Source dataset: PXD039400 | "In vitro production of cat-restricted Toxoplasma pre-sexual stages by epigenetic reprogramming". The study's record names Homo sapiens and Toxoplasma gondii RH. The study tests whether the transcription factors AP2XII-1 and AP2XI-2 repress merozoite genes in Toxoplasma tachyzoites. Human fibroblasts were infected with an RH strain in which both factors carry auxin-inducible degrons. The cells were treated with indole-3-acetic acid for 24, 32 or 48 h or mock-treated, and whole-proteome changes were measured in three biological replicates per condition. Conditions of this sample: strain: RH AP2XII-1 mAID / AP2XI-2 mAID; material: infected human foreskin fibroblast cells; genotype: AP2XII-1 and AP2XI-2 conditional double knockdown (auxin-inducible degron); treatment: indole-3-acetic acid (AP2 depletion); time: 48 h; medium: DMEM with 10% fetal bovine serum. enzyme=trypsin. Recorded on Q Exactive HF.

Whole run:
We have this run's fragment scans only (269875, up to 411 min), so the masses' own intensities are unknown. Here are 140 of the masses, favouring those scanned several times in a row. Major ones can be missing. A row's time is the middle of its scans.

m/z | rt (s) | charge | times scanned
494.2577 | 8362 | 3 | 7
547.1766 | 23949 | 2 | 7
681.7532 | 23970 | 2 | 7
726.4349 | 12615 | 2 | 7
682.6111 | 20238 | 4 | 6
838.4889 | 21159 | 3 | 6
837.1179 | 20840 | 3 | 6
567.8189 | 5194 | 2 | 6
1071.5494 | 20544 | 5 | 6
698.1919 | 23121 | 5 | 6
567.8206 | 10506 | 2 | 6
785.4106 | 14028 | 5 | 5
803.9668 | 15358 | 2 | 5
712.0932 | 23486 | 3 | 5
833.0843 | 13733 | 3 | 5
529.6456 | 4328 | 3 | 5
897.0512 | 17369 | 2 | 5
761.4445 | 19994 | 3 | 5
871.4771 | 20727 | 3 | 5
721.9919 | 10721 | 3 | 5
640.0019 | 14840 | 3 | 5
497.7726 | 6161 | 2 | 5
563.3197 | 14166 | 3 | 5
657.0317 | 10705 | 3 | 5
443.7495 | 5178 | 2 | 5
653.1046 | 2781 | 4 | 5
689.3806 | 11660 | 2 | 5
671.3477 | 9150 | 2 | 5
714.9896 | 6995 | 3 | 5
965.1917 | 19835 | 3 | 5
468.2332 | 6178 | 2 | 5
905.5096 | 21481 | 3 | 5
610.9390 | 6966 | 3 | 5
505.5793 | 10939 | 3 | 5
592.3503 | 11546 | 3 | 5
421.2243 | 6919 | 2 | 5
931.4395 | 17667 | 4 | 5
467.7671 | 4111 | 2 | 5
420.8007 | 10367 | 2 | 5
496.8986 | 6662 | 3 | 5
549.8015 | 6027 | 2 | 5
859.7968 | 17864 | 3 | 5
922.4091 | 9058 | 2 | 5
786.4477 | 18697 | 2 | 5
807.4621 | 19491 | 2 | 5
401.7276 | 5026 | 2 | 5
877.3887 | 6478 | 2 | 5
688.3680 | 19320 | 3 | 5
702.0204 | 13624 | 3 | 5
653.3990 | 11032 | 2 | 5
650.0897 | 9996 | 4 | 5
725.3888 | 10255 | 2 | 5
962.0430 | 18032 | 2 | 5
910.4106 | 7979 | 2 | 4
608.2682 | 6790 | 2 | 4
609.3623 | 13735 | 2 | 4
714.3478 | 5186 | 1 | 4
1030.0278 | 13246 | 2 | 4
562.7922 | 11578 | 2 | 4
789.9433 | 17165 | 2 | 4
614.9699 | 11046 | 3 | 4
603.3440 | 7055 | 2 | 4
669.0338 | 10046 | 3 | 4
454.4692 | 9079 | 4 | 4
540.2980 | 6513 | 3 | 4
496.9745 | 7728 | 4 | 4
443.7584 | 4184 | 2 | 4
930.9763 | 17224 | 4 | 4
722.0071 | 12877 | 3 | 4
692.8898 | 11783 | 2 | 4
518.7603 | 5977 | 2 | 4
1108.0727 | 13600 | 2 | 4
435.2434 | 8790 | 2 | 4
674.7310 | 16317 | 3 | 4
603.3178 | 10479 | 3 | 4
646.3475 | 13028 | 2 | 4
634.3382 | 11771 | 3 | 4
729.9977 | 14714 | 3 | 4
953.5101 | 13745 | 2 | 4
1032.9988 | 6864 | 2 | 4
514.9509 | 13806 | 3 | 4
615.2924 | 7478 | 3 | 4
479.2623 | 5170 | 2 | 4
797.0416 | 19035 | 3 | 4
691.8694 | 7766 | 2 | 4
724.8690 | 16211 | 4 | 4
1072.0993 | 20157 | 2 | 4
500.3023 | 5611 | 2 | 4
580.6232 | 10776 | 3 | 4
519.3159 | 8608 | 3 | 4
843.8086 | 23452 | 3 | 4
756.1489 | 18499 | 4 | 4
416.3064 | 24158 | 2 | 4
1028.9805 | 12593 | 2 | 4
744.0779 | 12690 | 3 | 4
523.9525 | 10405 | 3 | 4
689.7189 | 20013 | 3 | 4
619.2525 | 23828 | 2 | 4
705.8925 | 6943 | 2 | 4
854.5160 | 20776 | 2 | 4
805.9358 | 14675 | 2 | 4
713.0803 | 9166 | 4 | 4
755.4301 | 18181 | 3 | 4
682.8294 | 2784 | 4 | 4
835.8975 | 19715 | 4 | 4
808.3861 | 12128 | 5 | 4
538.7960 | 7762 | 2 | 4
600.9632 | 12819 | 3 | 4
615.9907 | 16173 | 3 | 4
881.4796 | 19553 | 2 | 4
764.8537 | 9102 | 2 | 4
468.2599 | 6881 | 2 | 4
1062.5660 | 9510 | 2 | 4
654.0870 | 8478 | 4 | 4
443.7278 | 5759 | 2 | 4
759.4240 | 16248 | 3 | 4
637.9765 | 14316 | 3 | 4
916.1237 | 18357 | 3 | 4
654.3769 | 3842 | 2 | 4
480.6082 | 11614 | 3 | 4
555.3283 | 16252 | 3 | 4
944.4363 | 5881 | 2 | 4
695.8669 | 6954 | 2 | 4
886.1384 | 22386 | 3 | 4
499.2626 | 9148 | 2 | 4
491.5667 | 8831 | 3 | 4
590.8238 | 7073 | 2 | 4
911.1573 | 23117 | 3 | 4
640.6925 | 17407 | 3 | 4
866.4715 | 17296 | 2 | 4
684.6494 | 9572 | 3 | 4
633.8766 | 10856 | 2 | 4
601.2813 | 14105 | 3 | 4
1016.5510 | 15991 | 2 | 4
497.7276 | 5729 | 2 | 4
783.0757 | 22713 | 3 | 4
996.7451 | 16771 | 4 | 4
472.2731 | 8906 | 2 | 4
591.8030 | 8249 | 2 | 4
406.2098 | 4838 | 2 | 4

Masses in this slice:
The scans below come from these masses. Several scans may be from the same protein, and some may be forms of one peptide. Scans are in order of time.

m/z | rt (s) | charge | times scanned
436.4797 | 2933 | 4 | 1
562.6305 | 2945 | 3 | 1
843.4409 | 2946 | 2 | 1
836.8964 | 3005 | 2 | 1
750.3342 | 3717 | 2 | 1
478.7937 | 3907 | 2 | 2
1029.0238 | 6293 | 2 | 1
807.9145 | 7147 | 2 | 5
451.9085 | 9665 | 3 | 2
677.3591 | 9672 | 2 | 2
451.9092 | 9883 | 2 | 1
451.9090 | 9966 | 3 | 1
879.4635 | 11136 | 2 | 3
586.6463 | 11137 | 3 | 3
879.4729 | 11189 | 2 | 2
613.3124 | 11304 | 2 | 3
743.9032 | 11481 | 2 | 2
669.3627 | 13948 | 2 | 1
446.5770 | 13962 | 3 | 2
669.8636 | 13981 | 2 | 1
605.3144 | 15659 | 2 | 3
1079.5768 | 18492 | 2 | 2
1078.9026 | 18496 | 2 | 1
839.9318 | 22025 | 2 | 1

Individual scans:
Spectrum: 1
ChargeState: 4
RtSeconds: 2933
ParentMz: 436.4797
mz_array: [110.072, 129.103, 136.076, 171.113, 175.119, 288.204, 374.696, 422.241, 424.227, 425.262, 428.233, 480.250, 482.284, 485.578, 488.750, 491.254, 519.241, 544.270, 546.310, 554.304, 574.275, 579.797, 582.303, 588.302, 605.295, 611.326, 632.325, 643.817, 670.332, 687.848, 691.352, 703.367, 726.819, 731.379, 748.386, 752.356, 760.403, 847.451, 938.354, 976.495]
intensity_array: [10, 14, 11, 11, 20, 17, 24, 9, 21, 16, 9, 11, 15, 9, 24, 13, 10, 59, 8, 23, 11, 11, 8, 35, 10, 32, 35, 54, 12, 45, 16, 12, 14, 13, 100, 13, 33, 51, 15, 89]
First choice: VATPAQAQEVHEH[Carbamidomethyl]IR (tentative, 40%) / VATPAQAQEVH[Carbamidomethyl]EHIR (speculative, 35%) / other (speculative, 25%)
The site of the modification is ambiguous.
Protein: Triosephosphate isomerase (BN1205_066900, B9PMJ9, Toxoplasma gondii), if the peptide is right
Peak annotations (first sequence): 110.072: immonium H | 171.113: b2 | 175.119: y1 | 288.204: y2 | 374.696: y5++ | 422.241: b5-H2O | 424.227: y6++ | 482.284: y3 | 488.750: y7++ | 491.254: y12+++ | 544.270: y8-NH3++ | 574.275: internal HEH[Carbamidomethyl]I | 588.302: y9++ | 611.326: y4 | 643.817: y10-NH3++ | 687.848: y11++ | 748.386: y5 | 847.451: y6 | 976.495: y7

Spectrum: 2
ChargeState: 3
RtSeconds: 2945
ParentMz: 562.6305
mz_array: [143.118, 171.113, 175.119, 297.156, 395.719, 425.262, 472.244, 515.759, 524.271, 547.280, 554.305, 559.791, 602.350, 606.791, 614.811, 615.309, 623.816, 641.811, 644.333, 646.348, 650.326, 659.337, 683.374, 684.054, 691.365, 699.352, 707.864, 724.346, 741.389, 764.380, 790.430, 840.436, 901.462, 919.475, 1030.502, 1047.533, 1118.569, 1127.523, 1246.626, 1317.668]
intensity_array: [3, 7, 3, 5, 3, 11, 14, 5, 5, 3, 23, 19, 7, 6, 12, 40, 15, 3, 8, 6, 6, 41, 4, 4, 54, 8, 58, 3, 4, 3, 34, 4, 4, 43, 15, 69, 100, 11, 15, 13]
First choice: VATPAQAQEVHEHIR (firm, 99%)
Protein: Triosephosphate isomerase (BN1205_066900, B9PMJ9, Toxoplasma gondii)
Peak annotations: 143.118: a2 | 171.113: b2 | 175.119: y1 | 297.156: internal PAQ | 395.719: y6++ | 425.262: y3 | 472.244: y12+++ | 515.759: y8-NH3++ | 524.271: y8++ | 554.305: y4 | 559.791: y9++ | 614.811: y10-H2O++ | 615.309: y10-NH3++ | 623.816: y10++ | 650.326: y11-H2O++ | 659.337: y11++ | 691.365: y5 | 699.352: y12-NH3++ | 707.864: y12++ | 790.430: y6 | 901.462: y7-H2O | 919.475: y7 | 1030.502: y8-NH3 | 1047.533: y8 | 1118.569: y9 | 1246.626: y10 | 1317.668: y11

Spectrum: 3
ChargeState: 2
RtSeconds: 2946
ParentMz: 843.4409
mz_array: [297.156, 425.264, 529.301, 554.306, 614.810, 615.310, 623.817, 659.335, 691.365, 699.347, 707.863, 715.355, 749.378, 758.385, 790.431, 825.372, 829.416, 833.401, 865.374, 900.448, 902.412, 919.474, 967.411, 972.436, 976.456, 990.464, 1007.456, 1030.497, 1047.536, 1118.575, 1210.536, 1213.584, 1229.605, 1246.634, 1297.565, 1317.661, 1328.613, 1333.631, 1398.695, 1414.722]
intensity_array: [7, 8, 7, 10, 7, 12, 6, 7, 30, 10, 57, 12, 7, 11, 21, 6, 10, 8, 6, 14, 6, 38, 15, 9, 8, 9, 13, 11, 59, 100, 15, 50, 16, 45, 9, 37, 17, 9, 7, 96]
The same neutral mass as scan 2, in a different charge state and at about the same time. Shared peaks include that scan's y7, y8, y9, y10, y10++, y11, y11++ and y12++.
First choice: VATPAQAQEVHEHIR (firm, 99%)
Protein: Triosephosphate isomerase (BN1205_066900, B9PMJ9, Toxoplasma gondii)
Peak annotations: 297.156: internal PAQ | 425.264: y3 | 554.306: y4 | 614.810: y10-H2O++ | 615.310: y10-NH3++ | 623.817: y10++ | 659.335: y11++ | 691.365: y5 | 699.347: y12-NH3++ | 707.863: y12++ | 749.378: y13-H2O++ | 758.385: y13++ | 790.431: y6 | 919.474: y7 | 1030.497: y8-NH3 | 1047.536: y8 | 1118.575: y9 | 1229.605: y10-NH3 | 1246.634: y10 | 1317.661: y11 | 1398.695: b13 | 1414.722: y12

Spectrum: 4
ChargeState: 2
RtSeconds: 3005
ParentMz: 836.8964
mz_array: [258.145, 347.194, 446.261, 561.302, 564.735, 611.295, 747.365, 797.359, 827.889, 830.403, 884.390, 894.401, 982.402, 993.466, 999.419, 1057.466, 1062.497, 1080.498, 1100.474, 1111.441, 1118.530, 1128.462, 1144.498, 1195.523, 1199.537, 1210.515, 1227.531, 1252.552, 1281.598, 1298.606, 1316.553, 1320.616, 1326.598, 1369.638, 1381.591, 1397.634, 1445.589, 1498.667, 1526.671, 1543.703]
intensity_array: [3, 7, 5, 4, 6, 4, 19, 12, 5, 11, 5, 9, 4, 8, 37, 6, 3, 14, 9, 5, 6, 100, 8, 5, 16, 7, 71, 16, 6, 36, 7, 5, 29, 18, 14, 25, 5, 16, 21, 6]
First choice: RQYYGESDEVVAEK (firm, 99%)
Protein: Triosephosphate isomerase (BN1205_066900, B9PMJ9, Toxoplasma gondii)
Peak annotations: 258.145: y2-H2O | 347.194: y3 | 446.261: y4 | 564.735: b9++ | 611.295: b4 | 797.359: b6 | 827.889: p-H2O++ | 884.390: b7 | 999.419: b8 | 1062.497: y10 | 1111.441: b9-NH3 | 1128.462: b9 | 1199.537: a10 | 1227.531: b10 | 1298.606: a11 | 1326.598: b11 | 1369.638: a12 | 1397.634: b12 | 1498.667: y13-H2O | 1526.671: b13
Another precursor seems to contribute: EVEGDSYM[Oxidation]GEESGIR [z=2] - 561.302: y5 | 747.365: y7 | 894.401: y8 | 1057.466: y9 | 1144.498: y10 | 1316.553: y12 | 1445.589: y13

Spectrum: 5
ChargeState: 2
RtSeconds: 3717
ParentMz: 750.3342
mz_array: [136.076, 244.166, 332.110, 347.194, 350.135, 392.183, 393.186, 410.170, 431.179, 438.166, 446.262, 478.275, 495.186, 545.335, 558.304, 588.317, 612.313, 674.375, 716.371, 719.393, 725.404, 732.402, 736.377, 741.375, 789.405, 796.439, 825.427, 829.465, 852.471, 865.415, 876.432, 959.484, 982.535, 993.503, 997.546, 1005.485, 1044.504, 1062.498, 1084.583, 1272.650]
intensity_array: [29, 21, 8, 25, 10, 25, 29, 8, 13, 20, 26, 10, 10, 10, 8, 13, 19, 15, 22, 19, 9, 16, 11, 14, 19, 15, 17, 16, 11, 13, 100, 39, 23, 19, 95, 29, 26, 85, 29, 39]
Relative to scan 4, this peptide measures about 173.12 Da lighter. The peaks in common include scan 4's y3, y4 and y10. Moved by the same mass: that scan's b4 to 438.166 (b3 here).
First choice: [Gln->pyro-Glu]-QYYGESDEVVAEK (firm, 99%)
Protein: Triosephosphate isomerase (BN1205_066900, B9PMJ9, Toxoplasma gondii)
Peak annotations: 136.076: immonium Y | 332.110: internal ESD | 347.194: y3 | 350.135: internal YGE | 410.170: a3 | 431.179: internal SDEV | 438.166: b3 | 446.262: y4 | 495.186: b4 | 545.335: y5 | 674.375: y6 | 789.405: y7 | 876.432: y8 | 1005.485: y9 | 1044.504: y10-H2O | 1062.498: y10

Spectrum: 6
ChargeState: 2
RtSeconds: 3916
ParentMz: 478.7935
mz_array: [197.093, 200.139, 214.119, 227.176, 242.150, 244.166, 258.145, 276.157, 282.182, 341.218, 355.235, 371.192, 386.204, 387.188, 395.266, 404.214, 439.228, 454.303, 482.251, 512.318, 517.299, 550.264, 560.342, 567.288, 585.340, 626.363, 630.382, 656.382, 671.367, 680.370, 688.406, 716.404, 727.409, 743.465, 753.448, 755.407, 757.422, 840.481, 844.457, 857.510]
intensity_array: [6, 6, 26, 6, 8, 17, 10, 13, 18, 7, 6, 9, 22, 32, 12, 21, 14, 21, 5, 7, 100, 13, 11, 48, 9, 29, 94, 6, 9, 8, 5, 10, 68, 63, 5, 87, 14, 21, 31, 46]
First choice: VNIILQEK (firm, 99%)
Protein: Triosephosphate isomerase (BN1205_066900, B9PMJ9, Toxoplasma gondii)
Peak annotations: 197.093: b2-NH3 | 214.119: b2 | 227.176: internal II | 242.150: internal LQ | 258.145: y2-H2O | 276.157: y2 | 341.218: internal NII | 355.235: internal ILQ | 371.192: internal LQE | 386.204: y3-H2O | 387.188: y3-NH3 | 404.214: y3 | 517.299: y4 | 630.382: y5 | 743.465: y6 | 840.481: y7-NH3 | 857.510: y7
Another precursor seems to contribute: ISTAMPIPK [z=2] - 244.166: y2 | 454.303: y4 | 585.340: y5 | 656.382: y6 | 844.457: y8

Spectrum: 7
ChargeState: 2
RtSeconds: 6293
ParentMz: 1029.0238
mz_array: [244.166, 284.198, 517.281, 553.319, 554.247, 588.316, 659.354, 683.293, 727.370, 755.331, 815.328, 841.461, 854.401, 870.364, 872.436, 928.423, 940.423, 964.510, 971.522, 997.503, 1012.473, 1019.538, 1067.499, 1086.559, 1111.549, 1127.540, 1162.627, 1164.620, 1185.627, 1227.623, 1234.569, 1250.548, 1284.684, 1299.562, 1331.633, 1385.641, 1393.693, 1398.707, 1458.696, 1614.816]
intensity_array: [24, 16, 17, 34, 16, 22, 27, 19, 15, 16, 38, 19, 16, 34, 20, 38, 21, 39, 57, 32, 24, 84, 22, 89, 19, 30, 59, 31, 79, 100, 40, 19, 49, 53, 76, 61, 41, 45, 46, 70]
First choice: EANKTNDVVDAQLAAC[Carbamidomethyl]LPK (firm, 99%)
Protein: Triosephosphate isomerase (BN1205_066900, B9PMJ9, Toxoplasma gondii)
Peak annotations: 244.166: y2 | 517.281: y4 | 588.316: y5 | 659.354: y6 | 755.331: b7-H2O | 854.401: b8-H2O | 964.510: y18++ | 971.522: y9 | 1086.559: y10 | 1185.627: y11 | 1284.684: y12 | 1614.816: y15

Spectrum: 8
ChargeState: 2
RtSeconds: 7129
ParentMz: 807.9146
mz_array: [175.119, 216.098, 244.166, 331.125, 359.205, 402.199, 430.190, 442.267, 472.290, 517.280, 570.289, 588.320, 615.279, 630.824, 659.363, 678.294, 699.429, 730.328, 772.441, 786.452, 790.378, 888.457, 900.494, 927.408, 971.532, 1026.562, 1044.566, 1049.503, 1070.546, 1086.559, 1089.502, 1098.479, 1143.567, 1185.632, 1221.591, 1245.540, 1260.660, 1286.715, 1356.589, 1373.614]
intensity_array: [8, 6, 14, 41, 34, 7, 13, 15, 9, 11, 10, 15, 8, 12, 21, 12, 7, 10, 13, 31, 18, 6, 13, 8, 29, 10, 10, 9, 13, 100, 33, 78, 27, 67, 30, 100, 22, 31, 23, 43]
Compared with scan 7, the neutral mass is about 442.22 Da lighter. Recurring here: scan 7's y2, y4, y5, y6, y9, y10 and y11.
First choice: TNDVVDAQLAAC[Carbamidomethyl]LPK (firm, 99%)
Protein: Triosephosphate isomerase (BN1205_066900, B9PMJ9, Toxoplasma gondii)
Peak annotations: 216.098: b2 | 244.166: y2 | 331.125: b3 | 402.199: a4 | 430.190: b4 | 517.280: y4 | 588.320: y5 | 659.363: y6 | 772.441: y7 | 900.494: y8 | 971.532: y9 | 1086.559: y10 | 1185.632: y11

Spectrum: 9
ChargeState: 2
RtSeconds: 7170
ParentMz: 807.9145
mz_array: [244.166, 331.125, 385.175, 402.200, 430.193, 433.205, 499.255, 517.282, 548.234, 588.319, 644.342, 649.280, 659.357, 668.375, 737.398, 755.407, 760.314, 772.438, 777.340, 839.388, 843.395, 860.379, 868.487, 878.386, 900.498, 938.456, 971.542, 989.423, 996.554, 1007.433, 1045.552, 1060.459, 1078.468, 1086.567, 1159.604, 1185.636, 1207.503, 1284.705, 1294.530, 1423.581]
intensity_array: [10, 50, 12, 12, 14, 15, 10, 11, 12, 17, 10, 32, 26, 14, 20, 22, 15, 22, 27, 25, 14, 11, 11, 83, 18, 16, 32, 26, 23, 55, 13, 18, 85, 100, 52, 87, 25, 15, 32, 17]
Same precursor as scan 8. The peaks in common include scan 8's y4, y5, y6, y7, y8, y9, y10 and y11.
First choice: TNDVVDAQLAAC[Carbamidomethyl]LPK (firm, 99%)
Protein: Triosephosphate isomerase (BN1205_066900, B9PMJ9, Toxoplasma gondii)
Peak annotations: 244.166: y2 | 331.125: b3 | 402.200: a4 | 430.193: b4 | 517.282: y4 | 588.319: y5 | 659.357: y6 | 755.407: y7-NH3 | 772.438: y7 | 843.395: b8 | 900.498: y8 | 938.456: b9-H2O | 971.542: y9 | 1086.567: y10 | 1185.636: y11 | 1284.705: y12
Another precursor seems to contribute: APLAPAFSIQESEAETQTDEER [z=3] - 433.205: y3 | 548.234: y4 | 649.280: y5 | 668.375: b7 | 777.340: y6 | 878.386: y7 | 996.554: b10 | 1007.433: y8 | 1078.468: y9 | 1423.581: y12

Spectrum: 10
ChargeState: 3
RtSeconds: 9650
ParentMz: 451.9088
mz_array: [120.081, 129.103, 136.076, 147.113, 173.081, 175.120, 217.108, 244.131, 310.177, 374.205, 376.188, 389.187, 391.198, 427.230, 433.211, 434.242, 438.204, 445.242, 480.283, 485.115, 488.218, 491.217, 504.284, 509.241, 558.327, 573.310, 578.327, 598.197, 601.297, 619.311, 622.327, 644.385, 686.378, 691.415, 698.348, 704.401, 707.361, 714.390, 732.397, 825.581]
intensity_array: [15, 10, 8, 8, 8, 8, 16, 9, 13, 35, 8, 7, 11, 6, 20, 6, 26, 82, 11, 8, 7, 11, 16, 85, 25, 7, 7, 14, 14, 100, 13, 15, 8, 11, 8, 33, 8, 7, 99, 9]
First choice: KDFLDIIASGM[Oxidation]K (firm, 99%)
Protein: Triosephosphate isomerase (BN1205_066900, B9PMJ9, Toxoplasma gondii)
Peak annotations: 120.081: immonium F | 129.103: y1-H2O | 147.113: y1 | 244.131: b2 | 374.205: y4-CH4SO | 376.188: internal DFL | 391.198: b3 | 438.204: y4 | 445.242: y5-CH4SO | 491.217: internal DFLD | 504.284: b4 | 509.241: y5 | 558.327: y6-CH4SO | 601.297: b5-H2O | 619.311: b5 | 622.327: y6 | 704.401: a6 | 714.390: b6-H2O | 732.397: b6

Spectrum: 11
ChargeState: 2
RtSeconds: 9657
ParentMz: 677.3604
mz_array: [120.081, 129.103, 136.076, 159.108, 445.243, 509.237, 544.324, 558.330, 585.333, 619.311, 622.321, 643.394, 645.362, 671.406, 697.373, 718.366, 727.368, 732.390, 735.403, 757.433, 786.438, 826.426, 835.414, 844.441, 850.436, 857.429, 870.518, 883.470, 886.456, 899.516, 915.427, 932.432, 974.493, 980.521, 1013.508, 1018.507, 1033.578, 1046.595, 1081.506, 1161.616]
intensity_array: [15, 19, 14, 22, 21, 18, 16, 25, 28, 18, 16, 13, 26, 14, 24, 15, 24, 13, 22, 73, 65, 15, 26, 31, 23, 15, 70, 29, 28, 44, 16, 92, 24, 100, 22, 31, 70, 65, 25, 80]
The same neutral mass as scan 10, in a different charge state and at about the same time. Shared peaks include scan 10's b5, b6, y5 and y6.
First choice: KDFLDIIASGM[Oxidation]K (good, 90%)
Protein: Triosephosphate isomerase (BN1205_066900, B9PMJ9, Toxoplasma gondii)
Peak annotations: 120.081: immonium F | 129.103: y1-H2O | 509.237: y5 | 619.311: b5 | 622.321: y6 | 671.406: y7-CH4SO | 732.390: b6 | 735.403: y7 | 786.438: y8-CH4SO | 850.436: y8 | 899.516: y9-CH4SO | 1161.616: y11-CH4SO

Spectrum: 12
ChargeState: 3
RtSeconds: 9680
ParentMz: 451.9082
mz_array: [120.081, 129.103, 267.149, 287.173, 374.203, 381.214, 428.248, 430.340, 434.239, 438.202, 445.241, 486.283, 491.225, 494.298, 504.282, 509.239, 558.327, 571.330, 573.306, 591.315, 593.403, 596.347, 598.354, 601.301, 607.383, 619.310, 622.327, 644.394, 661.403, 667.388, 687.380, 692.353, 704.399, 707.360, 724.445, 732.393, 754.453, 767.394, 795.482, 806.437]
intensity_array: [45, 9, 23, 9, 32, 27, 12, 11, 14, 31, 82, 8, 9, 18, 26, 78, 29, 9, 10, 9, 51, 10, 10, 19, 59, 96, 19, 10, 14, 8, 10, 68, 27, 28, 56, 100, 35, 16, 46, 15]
Same precursor as scan 10. Recurring here: scan 10's b4, b5, b6, y4, y5 and y6.
First choice: KDFLDIIASGM[Oxidation]K (good, 90%)
Protein: Triosephosphate isomerase (BN1205_066900, B9PMJ9, Toxoplasma gondii)
Peak annotations: 120.081: immonium F | 129.103: y1-H2O | 287.173: y3-CH4SO | 374.203: y4-CH4SO | 438.202: y4 | 445.241: y5-CH4SO | 491.225: y5-H2O | 504.282: b4 | 509.239: y5 | 558.327: y6-CH4SO | 591.315: a5 | 601.301: b5-H2O | 619.310: b5 | 622.327: y6 | 704.399: a6 | 732.393: b6

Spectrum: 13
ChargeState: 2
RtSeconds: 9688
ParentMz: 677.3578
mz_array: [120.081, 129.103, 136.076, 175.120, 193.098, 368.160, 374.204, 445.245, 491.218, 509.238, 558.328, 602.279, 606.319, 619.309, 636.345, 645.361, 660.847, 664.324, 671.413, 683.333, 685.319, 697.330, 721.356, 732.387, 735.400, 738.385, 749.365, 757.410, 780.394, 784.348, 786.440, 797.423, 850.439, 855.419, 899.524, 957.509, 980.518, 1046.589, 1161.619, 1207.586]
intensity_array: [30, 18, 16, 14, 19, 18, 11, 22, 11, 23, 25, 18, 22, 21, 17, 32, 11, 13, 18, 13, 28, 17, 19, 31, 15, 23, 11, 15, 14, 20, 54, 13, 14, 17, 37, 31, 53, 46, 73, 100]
Same neutral mass as scan 12, in a different charge state and at about the same time. Recurring here: that scan's b5, b6 and y5.
First choice: KDFLDIIASGM[Oxidation]K (good, 90%)
Protein: Triosephosphate isomerase (BN1205_066900, B9PMJ9, Toxoplasma gondii)
Peak annotations: 120.081: immonium F | 129.103: y1-H2O | 374.204: y4-CH4SO | 509.238: y5 | 602.279: b5-NH3 | 619.309: b5 | 732.387: b6 | 735.400: y7 | 850.439: y8 | 1046.589: y10-CH4SO | 1207.586: b11

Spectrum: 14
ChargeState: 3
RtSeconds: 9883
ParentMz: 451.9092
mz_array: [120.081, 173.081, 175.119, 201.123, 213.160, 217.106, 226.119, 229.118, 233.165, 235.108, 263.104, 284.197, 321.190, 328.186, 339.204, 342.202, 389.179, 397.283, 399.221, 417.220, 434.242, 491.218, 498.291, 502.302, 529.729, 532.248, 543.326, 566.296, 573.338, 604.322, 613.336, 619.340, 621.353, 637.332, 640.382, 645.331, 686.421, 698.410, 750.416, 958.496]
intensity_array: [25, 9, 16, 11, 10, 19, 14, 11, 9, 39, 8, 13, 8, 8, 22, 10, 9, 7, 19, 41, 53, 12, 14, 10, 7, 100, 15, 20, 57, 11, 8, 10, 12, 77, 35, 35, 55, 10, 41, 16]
First choice: DFLDIIASGM[Oxidation]KK (good, 90%)
Protein: Triosephosphate isomerase (BN1205_066900, B9PMJ9, Toxoplasma gondii)
Peak annotations: 120.081: immonium F | 235.108: a2 | 263.104: b2 | 342.202: internal LDI | 491.218: b4 | 566.296: y5 | 573.338: y6-CH4SO | 637.332: y6 | 686.421: y7-CH4SO | 750.416: y7
Another precursor seems to contribute: LVAIVDVIDQNR [z=3] - 175.119: y1 | 213.160: b2 | 284.197: b3 | 397.283: b4 | 417.220: y3 | 532.248: y4 | 645.331: y5 | 958.496: y8

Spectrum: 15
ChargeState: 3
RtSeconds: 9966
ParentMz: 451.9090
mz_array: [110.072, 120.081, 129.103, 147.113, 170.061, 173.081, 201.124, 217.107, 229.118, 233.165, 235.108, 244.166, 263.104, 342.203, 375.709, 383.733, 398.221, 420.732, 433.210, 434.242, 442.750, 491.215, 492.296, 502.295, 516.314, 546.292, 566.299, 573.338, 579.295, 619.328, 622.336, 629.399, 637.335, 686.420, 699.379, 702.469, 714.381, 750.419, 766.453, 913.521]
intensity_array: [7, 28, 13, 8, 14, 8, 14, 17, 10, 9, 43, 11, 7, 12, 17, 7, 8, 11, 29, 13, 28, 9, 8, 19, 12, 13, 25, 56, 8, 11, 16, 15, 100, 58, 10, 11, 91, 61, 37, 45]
The same precursor as scan 14. Recurring here: scan 14's b2, b4, y5, y6 and y7.
First choice: DFLDIIASGM[Oxidation]KK (firm, 99%)
Protein: Triosephosphate isomerase (BN1205_066900, B9PMJ9, Toxoplasma gondii)
Peak annotations: 120.081: immonium F | 129.103: y1-H2O | 147.113: y1 | 235.108: a2 | 263.104: b2 | 342.203: internal LDI | 375.709: y7++ | 491.215: b4 | 566.299: y5 | 573.338: y6-CH4SO | 619.328: y6-H2O | 637.335: y6 | 686.420: y7-CH4SO | 699.379: b6-H2O | 750.419: y7

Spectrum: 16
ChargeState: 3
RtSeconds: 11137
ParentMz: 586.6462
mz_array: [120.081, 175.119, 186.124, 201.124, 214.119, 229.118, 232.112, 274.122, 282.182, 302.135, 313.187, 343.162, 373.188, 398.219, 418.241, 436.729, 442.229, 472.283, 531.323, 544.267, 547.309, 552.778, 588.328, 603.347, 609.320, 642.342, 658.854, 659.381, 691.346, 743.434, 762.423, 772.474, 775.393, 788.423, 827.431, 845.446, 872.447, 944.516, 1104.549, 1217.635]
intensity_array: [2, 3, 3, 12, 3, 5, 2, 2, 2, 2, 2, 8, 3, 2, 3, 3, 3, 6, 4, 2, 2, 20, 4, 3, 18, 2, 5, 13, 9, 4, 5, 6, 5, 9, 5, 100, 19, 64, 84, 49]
First choice: DLNVVLC[Carbamidomethyl]VGEQLKDR (firm, 99%)
Protein: Triosephosphate isomerase (BN1205_066900, B9PMJ9, Toxoplasma gondii)
Peak annotations: 175.119: y1 | 186.124: internal NV-CO | 201.124: a2 | 214.119: internal NV | 229.118: b2 | 274.122: internal LC[Carbamidomethyl] | 313.187: internal NVV | 343.162: b3 | 373.188: internal VLC[Carbamidomethyl] | 418.241: y3 | 442.229: b4 | 531.323: y4 | 544.267: y9-NH3++ | 552.778: y9++ | 609.320: y10++ | 658.854: y11++ | 659.381: y5 | 788.423: y6 | 827.431: y7-H2O | 845.446: y7 | 944.516: y8 | 1104.549: y9 | 1217.635: y10

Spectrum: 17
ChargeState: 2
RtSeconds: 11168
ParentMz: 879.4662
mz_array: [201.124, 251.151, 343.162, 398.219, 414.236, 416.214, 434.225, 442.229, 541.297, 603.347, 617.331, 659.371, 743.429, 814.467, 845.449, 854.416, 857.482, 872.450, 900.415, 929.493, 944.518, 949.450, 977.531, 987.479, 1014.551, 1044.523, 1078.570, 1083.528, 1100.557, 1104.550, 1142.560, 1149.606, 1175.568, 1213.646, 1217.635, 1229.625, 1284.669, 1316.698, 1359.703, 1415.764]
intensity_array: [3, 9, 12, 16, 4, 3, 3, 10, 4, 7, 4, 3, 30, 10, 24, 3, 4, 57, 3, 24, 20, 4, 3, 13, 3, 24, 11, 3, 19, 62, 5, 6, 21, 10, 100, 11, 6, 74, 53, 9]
The same neutral mass as scan 16, at another charge. The peaks in common include scan 16's b3, b4, y7, y8, y9 and y10.
First choice: DLNVVLC[Carbamidomethyl]VGEQLKDR (firm, 99%)
Protein: Triosephosphate isomerase (BN1205_066900, B9PMJ9, Toxoplasma gondii)
Peak annotations: 201.124: a2 | 343.162: b3 | 414.236: a4 | 442.229: b4 | 541.297: b5 | 845.449: y7 | 944.518: y8 | 1104.550: y9 | 1217.635: y10 | 1316.698: y11 | 1415.764: y12

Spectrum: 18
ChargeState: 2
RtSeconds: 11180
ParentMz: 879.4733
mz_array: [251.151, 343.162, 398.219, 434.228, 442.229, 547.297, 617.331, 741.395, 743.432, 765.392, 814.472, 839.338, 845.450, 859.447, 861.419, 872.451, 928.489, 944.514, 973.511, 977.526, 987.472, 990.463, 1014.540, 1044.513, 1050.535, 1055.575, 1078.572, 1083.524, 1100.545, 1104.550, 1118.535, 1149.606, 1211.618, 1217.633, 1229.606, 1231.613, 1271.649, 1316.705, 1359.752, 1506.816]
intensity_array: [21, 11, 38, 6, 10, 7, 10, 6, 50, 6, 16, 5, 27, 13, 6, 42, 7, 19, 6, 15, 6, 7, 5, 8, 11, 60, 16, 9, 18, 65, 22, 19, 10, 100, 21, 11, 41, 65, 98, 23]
Same precursor as scan 17 and at about the same time. The peaks in common include scan 17's b3, b4, y7, y8, y9, y10 and y11.
First choice: DLNVVLC[Carbamidomethyl]VGEQLKDR (good, 90%)
Protein: Triosephosphate isomerase (BN1205_066900, B9PMJ9, Toxoplasma gondii)
Peak annotations: 343.162: b3 | 442.229: b4 | 845.450: y7 | 944.514: y8 | 1104.550: y9 | 1217.633: y10 | 1316.705: y11

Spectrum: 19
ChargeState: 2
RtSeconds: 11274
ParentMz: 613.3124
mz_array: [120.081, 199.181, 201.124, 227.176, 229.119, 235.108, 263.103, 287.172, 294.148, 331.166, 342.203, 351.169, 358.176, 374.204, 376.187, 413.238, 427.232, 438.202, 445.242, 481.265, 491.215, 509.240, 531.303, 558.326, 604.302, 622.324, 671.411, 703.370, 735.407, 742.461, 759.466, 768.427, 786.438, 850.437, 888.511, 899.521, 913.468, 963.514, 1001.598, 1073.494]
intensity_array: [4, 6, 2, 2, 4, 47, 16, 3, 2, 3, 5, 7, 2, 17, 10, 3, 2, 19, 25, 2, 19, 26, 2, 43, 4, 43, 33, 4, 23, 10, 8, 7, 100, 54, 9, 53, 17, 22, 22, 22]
Relative to scan 13, this peptide measures about 128.09 Da lighter. Recurring here: that scan's y5, y7 and y8. Shifted by that mass: that scan's b5 to 491.215 (b4 here), b6 to 604.302 (b5 here).
First choice: DFLDIIASGM[Oxidation]K (firm, 99%)
Protein: Triosephosphate isomerase (BN1205_066900, B9PMJ9, Toxoplasma gondii)
Peak annotations: 120.081: immonium F | 199.181: internal II-CO | 201.124: internal LD-CO | 227.176: internal II | 229.119: internal LD | 235.108: a2 | 263.103: b2 | 287.172: y3-CH4SO | 294.148: y2 | 342.203: internal LDI | 351.169: y3 | 358.176: b3-H2O | 374.204: y4-CH4SO | 376.187: b3 | 413.238: internal DIIA | 438.202: y4 | 445.242: y5-CH4SO | 491.215: b4 | 509.240: y5 | 558.326: y6-CH4SO | 604.302: b5 | 622.324: y6 | 671.411: y7-CH4SO | 735.407: y7 | 786.438: y8-CH4SO | 850.437: y8 | 899.521: y9-CH4SO | 963.514: y9

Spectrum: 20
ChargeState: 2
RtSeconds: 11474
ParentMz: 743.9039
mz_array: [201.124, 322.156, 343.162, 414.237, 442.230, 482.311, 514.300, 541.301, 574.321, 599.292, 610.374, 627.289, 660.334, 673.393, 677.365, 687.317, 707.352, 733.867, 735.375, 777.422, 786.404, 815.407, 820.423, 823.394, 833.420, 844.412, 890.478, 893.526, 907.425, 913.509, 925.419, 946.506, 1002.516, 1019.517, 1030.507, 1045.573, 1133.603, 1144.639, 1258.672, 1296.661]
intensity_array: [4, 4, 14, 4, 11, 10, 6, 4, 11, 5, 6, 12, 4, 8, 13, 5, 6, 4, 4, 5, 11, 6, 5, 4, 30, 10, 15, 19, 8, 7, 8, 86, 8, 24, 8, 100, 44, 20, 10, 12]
Relative to scan 16, this peptide measures about 271.12 Da lighter. Shared peaks include scan 16's b3 and b4. Moved by the same mass: that scan's y7 to 574.321 (y5 here), y8 to 673.393 (y6 here), y9 to 833.420 (y7 here), y10 to 946.506 (y8 here).
First choice: DLNVVLC[Carbamidomethyl]VGEQLK (firm, 99%)
Protein: Triosephosphate isomerase (BN1205_066900, B9PMJ9, Toxoplasma gondii)
Peak annotations: 201.124: a2 | 343.162: b3 | 414.237: a4 | 442.230: b4 | 541.301: b5 | 574.321: y5 | 673.393: y6 | 815.407: y7-H2O | 833.420: y7 | 946.506: y8 | 1045.573: y9 | 1144.639: y10

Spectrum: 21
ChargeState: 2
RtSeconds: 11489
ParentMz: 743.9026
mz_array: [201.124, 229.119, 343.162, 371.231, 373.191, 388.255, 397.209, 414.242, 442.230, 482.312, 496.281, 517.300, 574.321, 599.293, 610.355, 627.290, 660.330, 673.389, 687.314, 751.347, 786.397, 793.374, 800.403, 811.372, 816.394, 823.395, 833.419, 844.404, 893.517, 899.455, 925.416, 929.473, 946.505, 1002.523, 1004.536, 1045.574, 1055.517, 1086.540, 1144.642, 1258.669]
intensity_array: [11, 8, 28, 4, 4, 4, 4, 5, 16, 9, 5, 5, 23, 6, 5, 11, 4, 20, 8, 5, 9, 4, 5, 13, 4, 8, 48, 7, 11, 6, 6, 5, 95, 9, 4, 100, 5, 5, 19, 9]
The same precursor as scan 20 and at about the same time. The peaks in common include scan 20's b3, b4, y5, y6, y7, y8, y9 and y10.
First choice: DLNVVLC[Carbamidomethyl]VGEQLK (firm, 99%)
Protein: Triosephosphate isomerase (BN1205_066900, B9PMJ9, Toxoplasma gondii)
Peak annotations: 201.124: a2 | 229.119: b2 | 343.162: b3 | 371.231: y3-NH3 | 373.191: internal VLC[Carbamidomethyl] | 388.255: y3 | 442.230: b4 | 517.300: y4 | 574.321: y5 | 673.389: y6 | 816.394: y7-NH3 | 833.419: y7 | 929.473: y8-NH3 | 946.505: y8 | 1045.574: y9 | 1144.642: y10

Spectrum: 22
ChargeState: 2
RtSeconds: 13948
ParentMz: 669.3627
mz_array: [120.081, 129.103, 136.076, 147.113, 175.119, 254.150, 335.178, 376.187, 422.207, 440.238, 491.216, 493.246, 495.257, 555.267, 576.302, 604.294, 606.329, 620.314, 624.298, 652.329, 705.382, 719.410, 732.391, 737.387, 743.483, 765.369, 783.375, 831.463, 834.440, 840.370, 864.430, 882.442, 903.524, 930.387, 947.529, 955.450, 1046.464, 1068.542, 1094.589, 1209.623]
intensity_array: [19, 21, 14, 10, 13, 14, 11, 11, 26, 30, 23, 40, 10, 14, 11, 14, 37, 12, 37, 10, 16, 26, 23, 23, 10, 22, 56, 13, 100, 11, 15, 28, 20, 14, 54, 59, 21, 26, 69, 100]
Against scan 13, the neutral mass is about 15.99 Da lighter. The peaks in common include scan 13's b6. Shifted by that mass: scan 13's y5 to 493.246, y7 to 719.410, y8 to 834.440.
First choice: KDFLDIIASGMK (firm, 99%)
Protein: Triosephosphate isomerase (BN1205_066900, B9PMJ9, Toxoplasma gondii)
Peak annotations: 120.081: immonium F | 129.103: y1-H2O | 147.113: y1 | 335.178: y3 | 376.187: internal DFL | 422.207: y4 | 491.216: internal DFLD | 493.246: y5 | 606.329: y6 | 719.410: y7 | 732.391: b6 | 834.440: y8 | 947.529: y9 | 1094.589: y10 | 1209.623: y11
Another precursor seems to contribute: ASILSMLEANYK [z=2] - 495.257: y4 | 624.298: y5 | 737.387: y6 | 1068.542: y9

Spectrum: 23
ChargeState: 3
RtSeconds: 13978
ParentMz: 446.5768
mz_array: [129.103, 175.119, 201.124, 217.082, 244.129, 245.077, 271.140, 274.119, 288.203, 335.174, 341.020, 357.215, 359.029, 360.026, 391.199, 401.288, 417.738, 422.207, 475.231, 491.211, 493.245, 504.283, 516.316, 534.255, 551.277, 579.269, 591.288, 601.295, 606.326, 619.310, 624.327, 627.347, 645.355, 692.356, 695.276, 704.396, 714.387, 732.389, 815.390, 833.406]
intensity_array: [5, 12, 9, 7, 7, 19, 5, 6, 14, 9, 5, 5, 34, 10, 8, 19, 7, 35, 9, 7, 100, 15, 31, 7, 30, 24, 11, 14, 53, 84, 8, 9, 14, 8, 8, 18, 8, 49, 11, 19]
Same neutral mass as scan 22, at another charge and at about the same time. Recurring here: that scan's b6, y3, y4, y5 and y6.
First choice: KDFLDIIASGMK (firm, 99%)
Protein: Triosephosphate isomerase (BN1205_066900, B9PMJ9, Toxoplasma gondii)
Peak annotations: 129.103: y1-H2O | 244.129: b2 | 335.174: y3 | 391.199: b3 | 422.207: y4 | 475.231: y5-H2O | 491.211: internal DFLD | 493.245: y5 | 504.283: b4 | 601.295: b5-H2O | 606.326: y6 | 619.310: b5 | 704.396: a6 | 714.387: b6-H2O | 732.389: b6

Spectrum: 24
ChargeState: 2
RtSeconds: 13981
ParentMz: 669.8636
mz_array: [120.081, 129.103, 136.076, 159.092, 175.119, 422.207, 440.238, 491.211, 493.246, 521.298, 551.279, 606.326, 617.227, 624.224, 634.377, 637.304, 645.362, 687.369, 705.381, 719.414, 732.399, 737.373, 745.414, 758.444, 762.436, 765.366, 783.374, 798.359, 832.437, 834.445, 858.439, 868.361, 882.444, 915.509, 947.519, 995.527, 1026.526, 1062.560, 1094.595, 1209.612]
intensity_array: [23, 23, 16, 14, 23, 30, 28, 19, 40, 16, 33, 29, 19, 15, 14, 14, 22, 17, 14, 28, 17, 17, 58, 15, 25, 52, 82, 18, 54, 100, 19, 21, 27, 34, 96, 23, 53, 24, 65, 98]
First choice: KDFLDIIASGMK as its M+1 isotope (firm, 99%)
Protein: Triosephosphate isomerase (BN1205_066900, B9PMJ9, Toxoplasma gondii)
Peak annotations: 120.081: immonium F | 129.103: y1-H2O | 422.207: y4 | 493.246: y5 | 606.326: y6 | 719.414: y7 | 732.399: b6 | 834.445: y8 | 947.519: y9 | 1094.595: y10 | 1209.612: y11

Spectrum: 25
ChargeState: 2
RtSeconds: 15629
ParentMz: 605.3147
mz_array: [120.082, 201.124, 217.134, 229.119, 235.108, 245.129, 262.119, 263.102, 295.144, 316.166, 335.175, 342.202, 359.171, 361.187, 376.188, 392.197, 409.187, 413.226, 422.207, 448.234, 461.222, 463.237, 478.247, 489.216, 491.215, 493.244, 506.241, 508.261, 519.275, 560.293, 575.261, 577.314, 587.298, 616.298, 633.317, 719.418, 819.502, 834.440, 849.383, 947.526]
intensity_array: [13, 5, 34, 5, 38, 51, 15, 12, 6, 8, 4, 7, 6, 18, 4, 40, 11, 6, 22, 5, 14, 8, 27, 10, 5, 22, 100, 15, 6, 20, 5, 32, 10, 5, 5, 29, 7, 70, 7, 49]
Compared with scan 19, this peptide measures about 16.00 Da lighter. The peaks in common include scan 19's b2, b3 and b4. Shifted by that mass: scan 19's y3 to 335.175, y4 to 422.207, y5 to 493.244, y7 to 719.418, y8 to 834.440.
First choice: DFLDIIASGMK (firm, 99%)
Protein: Triosephosphate isomerase (BN1205_066900, B9PMJ9, Toxoplasma gondii)
Peak annotations: 120.082: immonium F | 235.108: a2 | 263.102: b2 | 335.175: y3 | 342.202: internal LDI | 376.188: b3 | 422.207: y4 | 491.215: b4 | 493.244: y5 | 719.418: y7 | 834.440: y8 | 947.526: y9

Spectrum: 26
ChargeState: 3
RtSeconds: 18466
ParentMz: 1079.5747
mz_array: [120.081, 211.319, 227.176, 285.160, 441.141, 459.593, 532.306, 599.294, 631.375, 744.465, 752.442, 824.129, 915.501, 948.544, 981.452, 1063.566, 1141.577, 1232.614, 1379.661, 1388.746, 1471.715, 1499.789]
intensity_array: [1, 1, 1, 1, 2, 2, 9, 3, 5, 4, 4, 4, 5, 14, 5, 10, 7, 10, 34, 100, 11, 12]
First choice: IVYGGSVNASNSTELILQPDLDGFLVGGASLK as its M+2 isotope (tentative, 55%) / other (tentative, 45%)
Protein: Triosephosphate isomerase (BN1205_066900, B9PMJ9, Toxoplasma gondii), if the peptide is right
Peak annotations: 120.081: immonium F | 227.176: internal LI | 532.306: y6 | 631.375: y7 | 744.465: y8 | 948.544: y10 | 1063.566: y11 | 1232.614: b13-H2O | 1379.661: b14 | 1388.746: y14 | 1499.789: y15-NH3

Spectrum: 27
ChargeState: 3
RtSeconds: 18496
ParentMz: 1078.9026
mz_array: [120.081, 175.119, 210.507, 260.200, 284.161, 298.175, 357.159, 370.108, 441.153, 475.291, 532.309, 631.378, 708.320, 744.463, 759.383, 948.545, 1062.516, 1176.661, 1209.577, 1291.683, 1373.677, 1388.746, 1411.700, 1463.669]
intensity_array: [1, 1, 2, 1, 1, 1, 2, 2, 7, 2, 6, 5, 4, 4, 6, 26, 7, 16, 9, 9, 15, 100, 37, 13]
First choice: IVYGGSVNASNSTELILQPDLDGFLVGGASLK (good, 90%)
Protein: Triosephosphate isomerase (BN1205_066900, B9PMJ9, Toxoplasma gondii)
Peak annotations: 120.081: immonium F | 260.200: y2 | 475.291: y5 | 532.309: y6 | 631.378: y7 | 744.463: y8 | 948.545: y10 | 1062.516: b11 | 1176.661: y12 | 1291.683: y13 | 1388.746: y14

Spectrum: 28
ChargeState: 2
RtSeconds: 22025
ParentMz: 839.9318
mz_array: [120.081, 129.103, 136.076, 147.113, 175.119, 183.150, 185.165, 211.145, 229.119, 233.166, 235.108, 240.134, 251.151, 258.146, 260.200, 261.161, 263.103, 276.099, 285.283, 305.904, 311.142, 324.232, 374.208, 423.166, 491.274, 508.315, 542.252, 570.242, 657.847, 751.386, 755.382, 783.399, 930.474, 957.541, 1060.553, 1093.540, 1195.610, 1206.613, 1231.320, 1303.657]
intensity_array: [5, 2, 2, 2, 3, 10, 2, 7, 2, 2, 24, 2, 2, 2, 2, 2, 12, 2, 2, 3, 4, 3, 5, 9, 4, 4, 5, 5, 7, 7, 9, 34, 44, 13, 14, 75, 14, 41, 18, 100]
First choice: DFLPLYFGW[Dioxidation]FLTK (good, 85%) / other (speculative, 15%)
Protein: 2',3'-cyclic-nucleotide 3'-phosphodiesterase (CNP, P09543, Homo sapiens)
Peak annotations: 120.081: immonium F | 129.103: y1-H2O | 136.076: immonium Y | 147.113: y1 | 183.150: internal LP-CO | 211.145: internal LP | 233.166: internal FL-CO | 235.108: a2 | 261.161: internal FL | 263.103: b2 | 276.099: internal GW[Dioxidation] | 311.142: internal YF | 374.208: internal PLY | 423.166: internal FGW[Dioxidation] | 508.315: y4 | 783.399: y6 | 930.474: y7 | 1093.540: y8 | 1206.613: y9 | 1303.657: y10

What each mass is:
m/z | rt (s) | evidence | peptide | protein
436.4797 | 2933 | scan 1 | VATPAQAQEVHEH[Carbamidomethyl]IR (only a guess) | Triosephosphate isomerase (B9PMJ9), if the peptide is right
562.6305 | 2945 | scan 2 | VATPAQAQEVHEHIR | Triosephosphate isomerase (B9PMJ9)
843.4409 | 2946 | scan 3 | VATPAQAQEVHEHIR | Triosephosphate isomerase (B9PMJ9)
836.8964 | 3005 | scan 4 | RQYYGESDEVVAEK | Triosephosphate isomerase (B9PMJ9)
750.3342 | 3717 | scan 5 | [Gln->pyro-Glu]-QYYGESDEVVAEK | Triosephosphate isomerase (B9PMJ9)
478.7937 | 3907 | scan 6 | VNIILQEK | Triosephosphate isomerase (B9PMJ9)
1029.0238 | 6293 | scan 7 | EANKTNDVVDAQLAAC[Carbamidomethyl]LPK | Triosephosphate isomerase (B9PMJ9)
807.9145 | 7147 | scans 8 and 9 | TNDVVDAQLAAC[Carbamidomethyl]LPK | Triosephosphate isomerase (B9PMJ9)
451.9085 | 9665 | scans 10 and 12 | KDFLDIIASGM[Oxidation]K | Triosephosphate isomerase (B9PMJ9)
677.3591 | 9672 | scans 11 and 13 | KDFLDIIASGM[Oxidation]K | Triosephosphate isomerase (B9PMJ9)
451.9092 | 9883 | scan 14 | DFLDIIASGM[Oxidation]KK | Triosephosphate isomerase (B9PMJ9)
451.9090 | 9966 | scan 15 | DFLDIIASGM[Oxidation]KK | Triosephosphate isomerase (B9PMJ9)
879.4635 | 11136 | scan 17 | DLNVVLC[Carbamidomethyl]VGEQLKDR | Triosephosphate isomerase (B9PMJ9)
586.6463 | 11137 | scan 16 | DLNVVLC[Carbamidomethyl]VGEQLKDR | Triosephosphate isomerase (B9PMJ9)
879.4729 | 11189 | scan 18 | DLNVVLC[Carbamidomethyl]VGEQLKDR | Triosephosphate isomerase (B9PMJ9)
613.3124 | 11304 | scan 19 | DFLDIIASGM[Oxidation]K | Triosephosphate isomerase (B9PMJ9)
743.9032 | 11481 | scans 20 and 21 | DLNVVLC[Carbamidomethyl]VGEQLK | Triosephosphate isomerase (B9PMJ9)
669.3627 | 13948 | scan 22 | KDFLDIIASGMK | Triosephosphate isomerase (B9PMJ9)
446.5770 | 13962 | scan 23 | KDFLDIIASGMK | Triosephosphate isomerase (B9PMJ9)
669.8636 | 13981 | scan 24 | KDFLDIIASGMK as its M+1 isotope | Triosephosphate isomerase (B9PMJ9)
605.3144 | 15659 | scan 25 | DFLDIIASGMK | Triosephosphate isomerase (B9PMJ9)
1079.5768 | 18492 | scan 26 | IVYGGSVNASNSTELILQPDLDGFLVGGASLK as its M+2 isotope (uncertain) | Triosephosphate isomerase (B9PMJ9), if the peptide is right
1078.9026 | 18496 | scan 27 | IVYGGSVNASNSTELILQPDLDGFLVGGASLK | Triosephosphate isomerase (B9PMJ9)
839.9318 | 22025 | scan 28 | DFLPLYFGW[Dioxidation]FLTK | CNP

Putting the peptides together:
- Scans 2, 3, 4, 5, 6, 7, 8, 9, 10, 11, 12, 13, 14, 15, 16, 17, 18, 19, 20, 21, 22, 23, 24, 25 and 27: 12 peptides of Triosephosphate isomerase (BN1205_066900, B9PMJ9, Toxoplasma gondii). These scans cover residues 99-154, 176-190 and 207-251 of its 253 residues. Scans 1 and 26 may belong here too.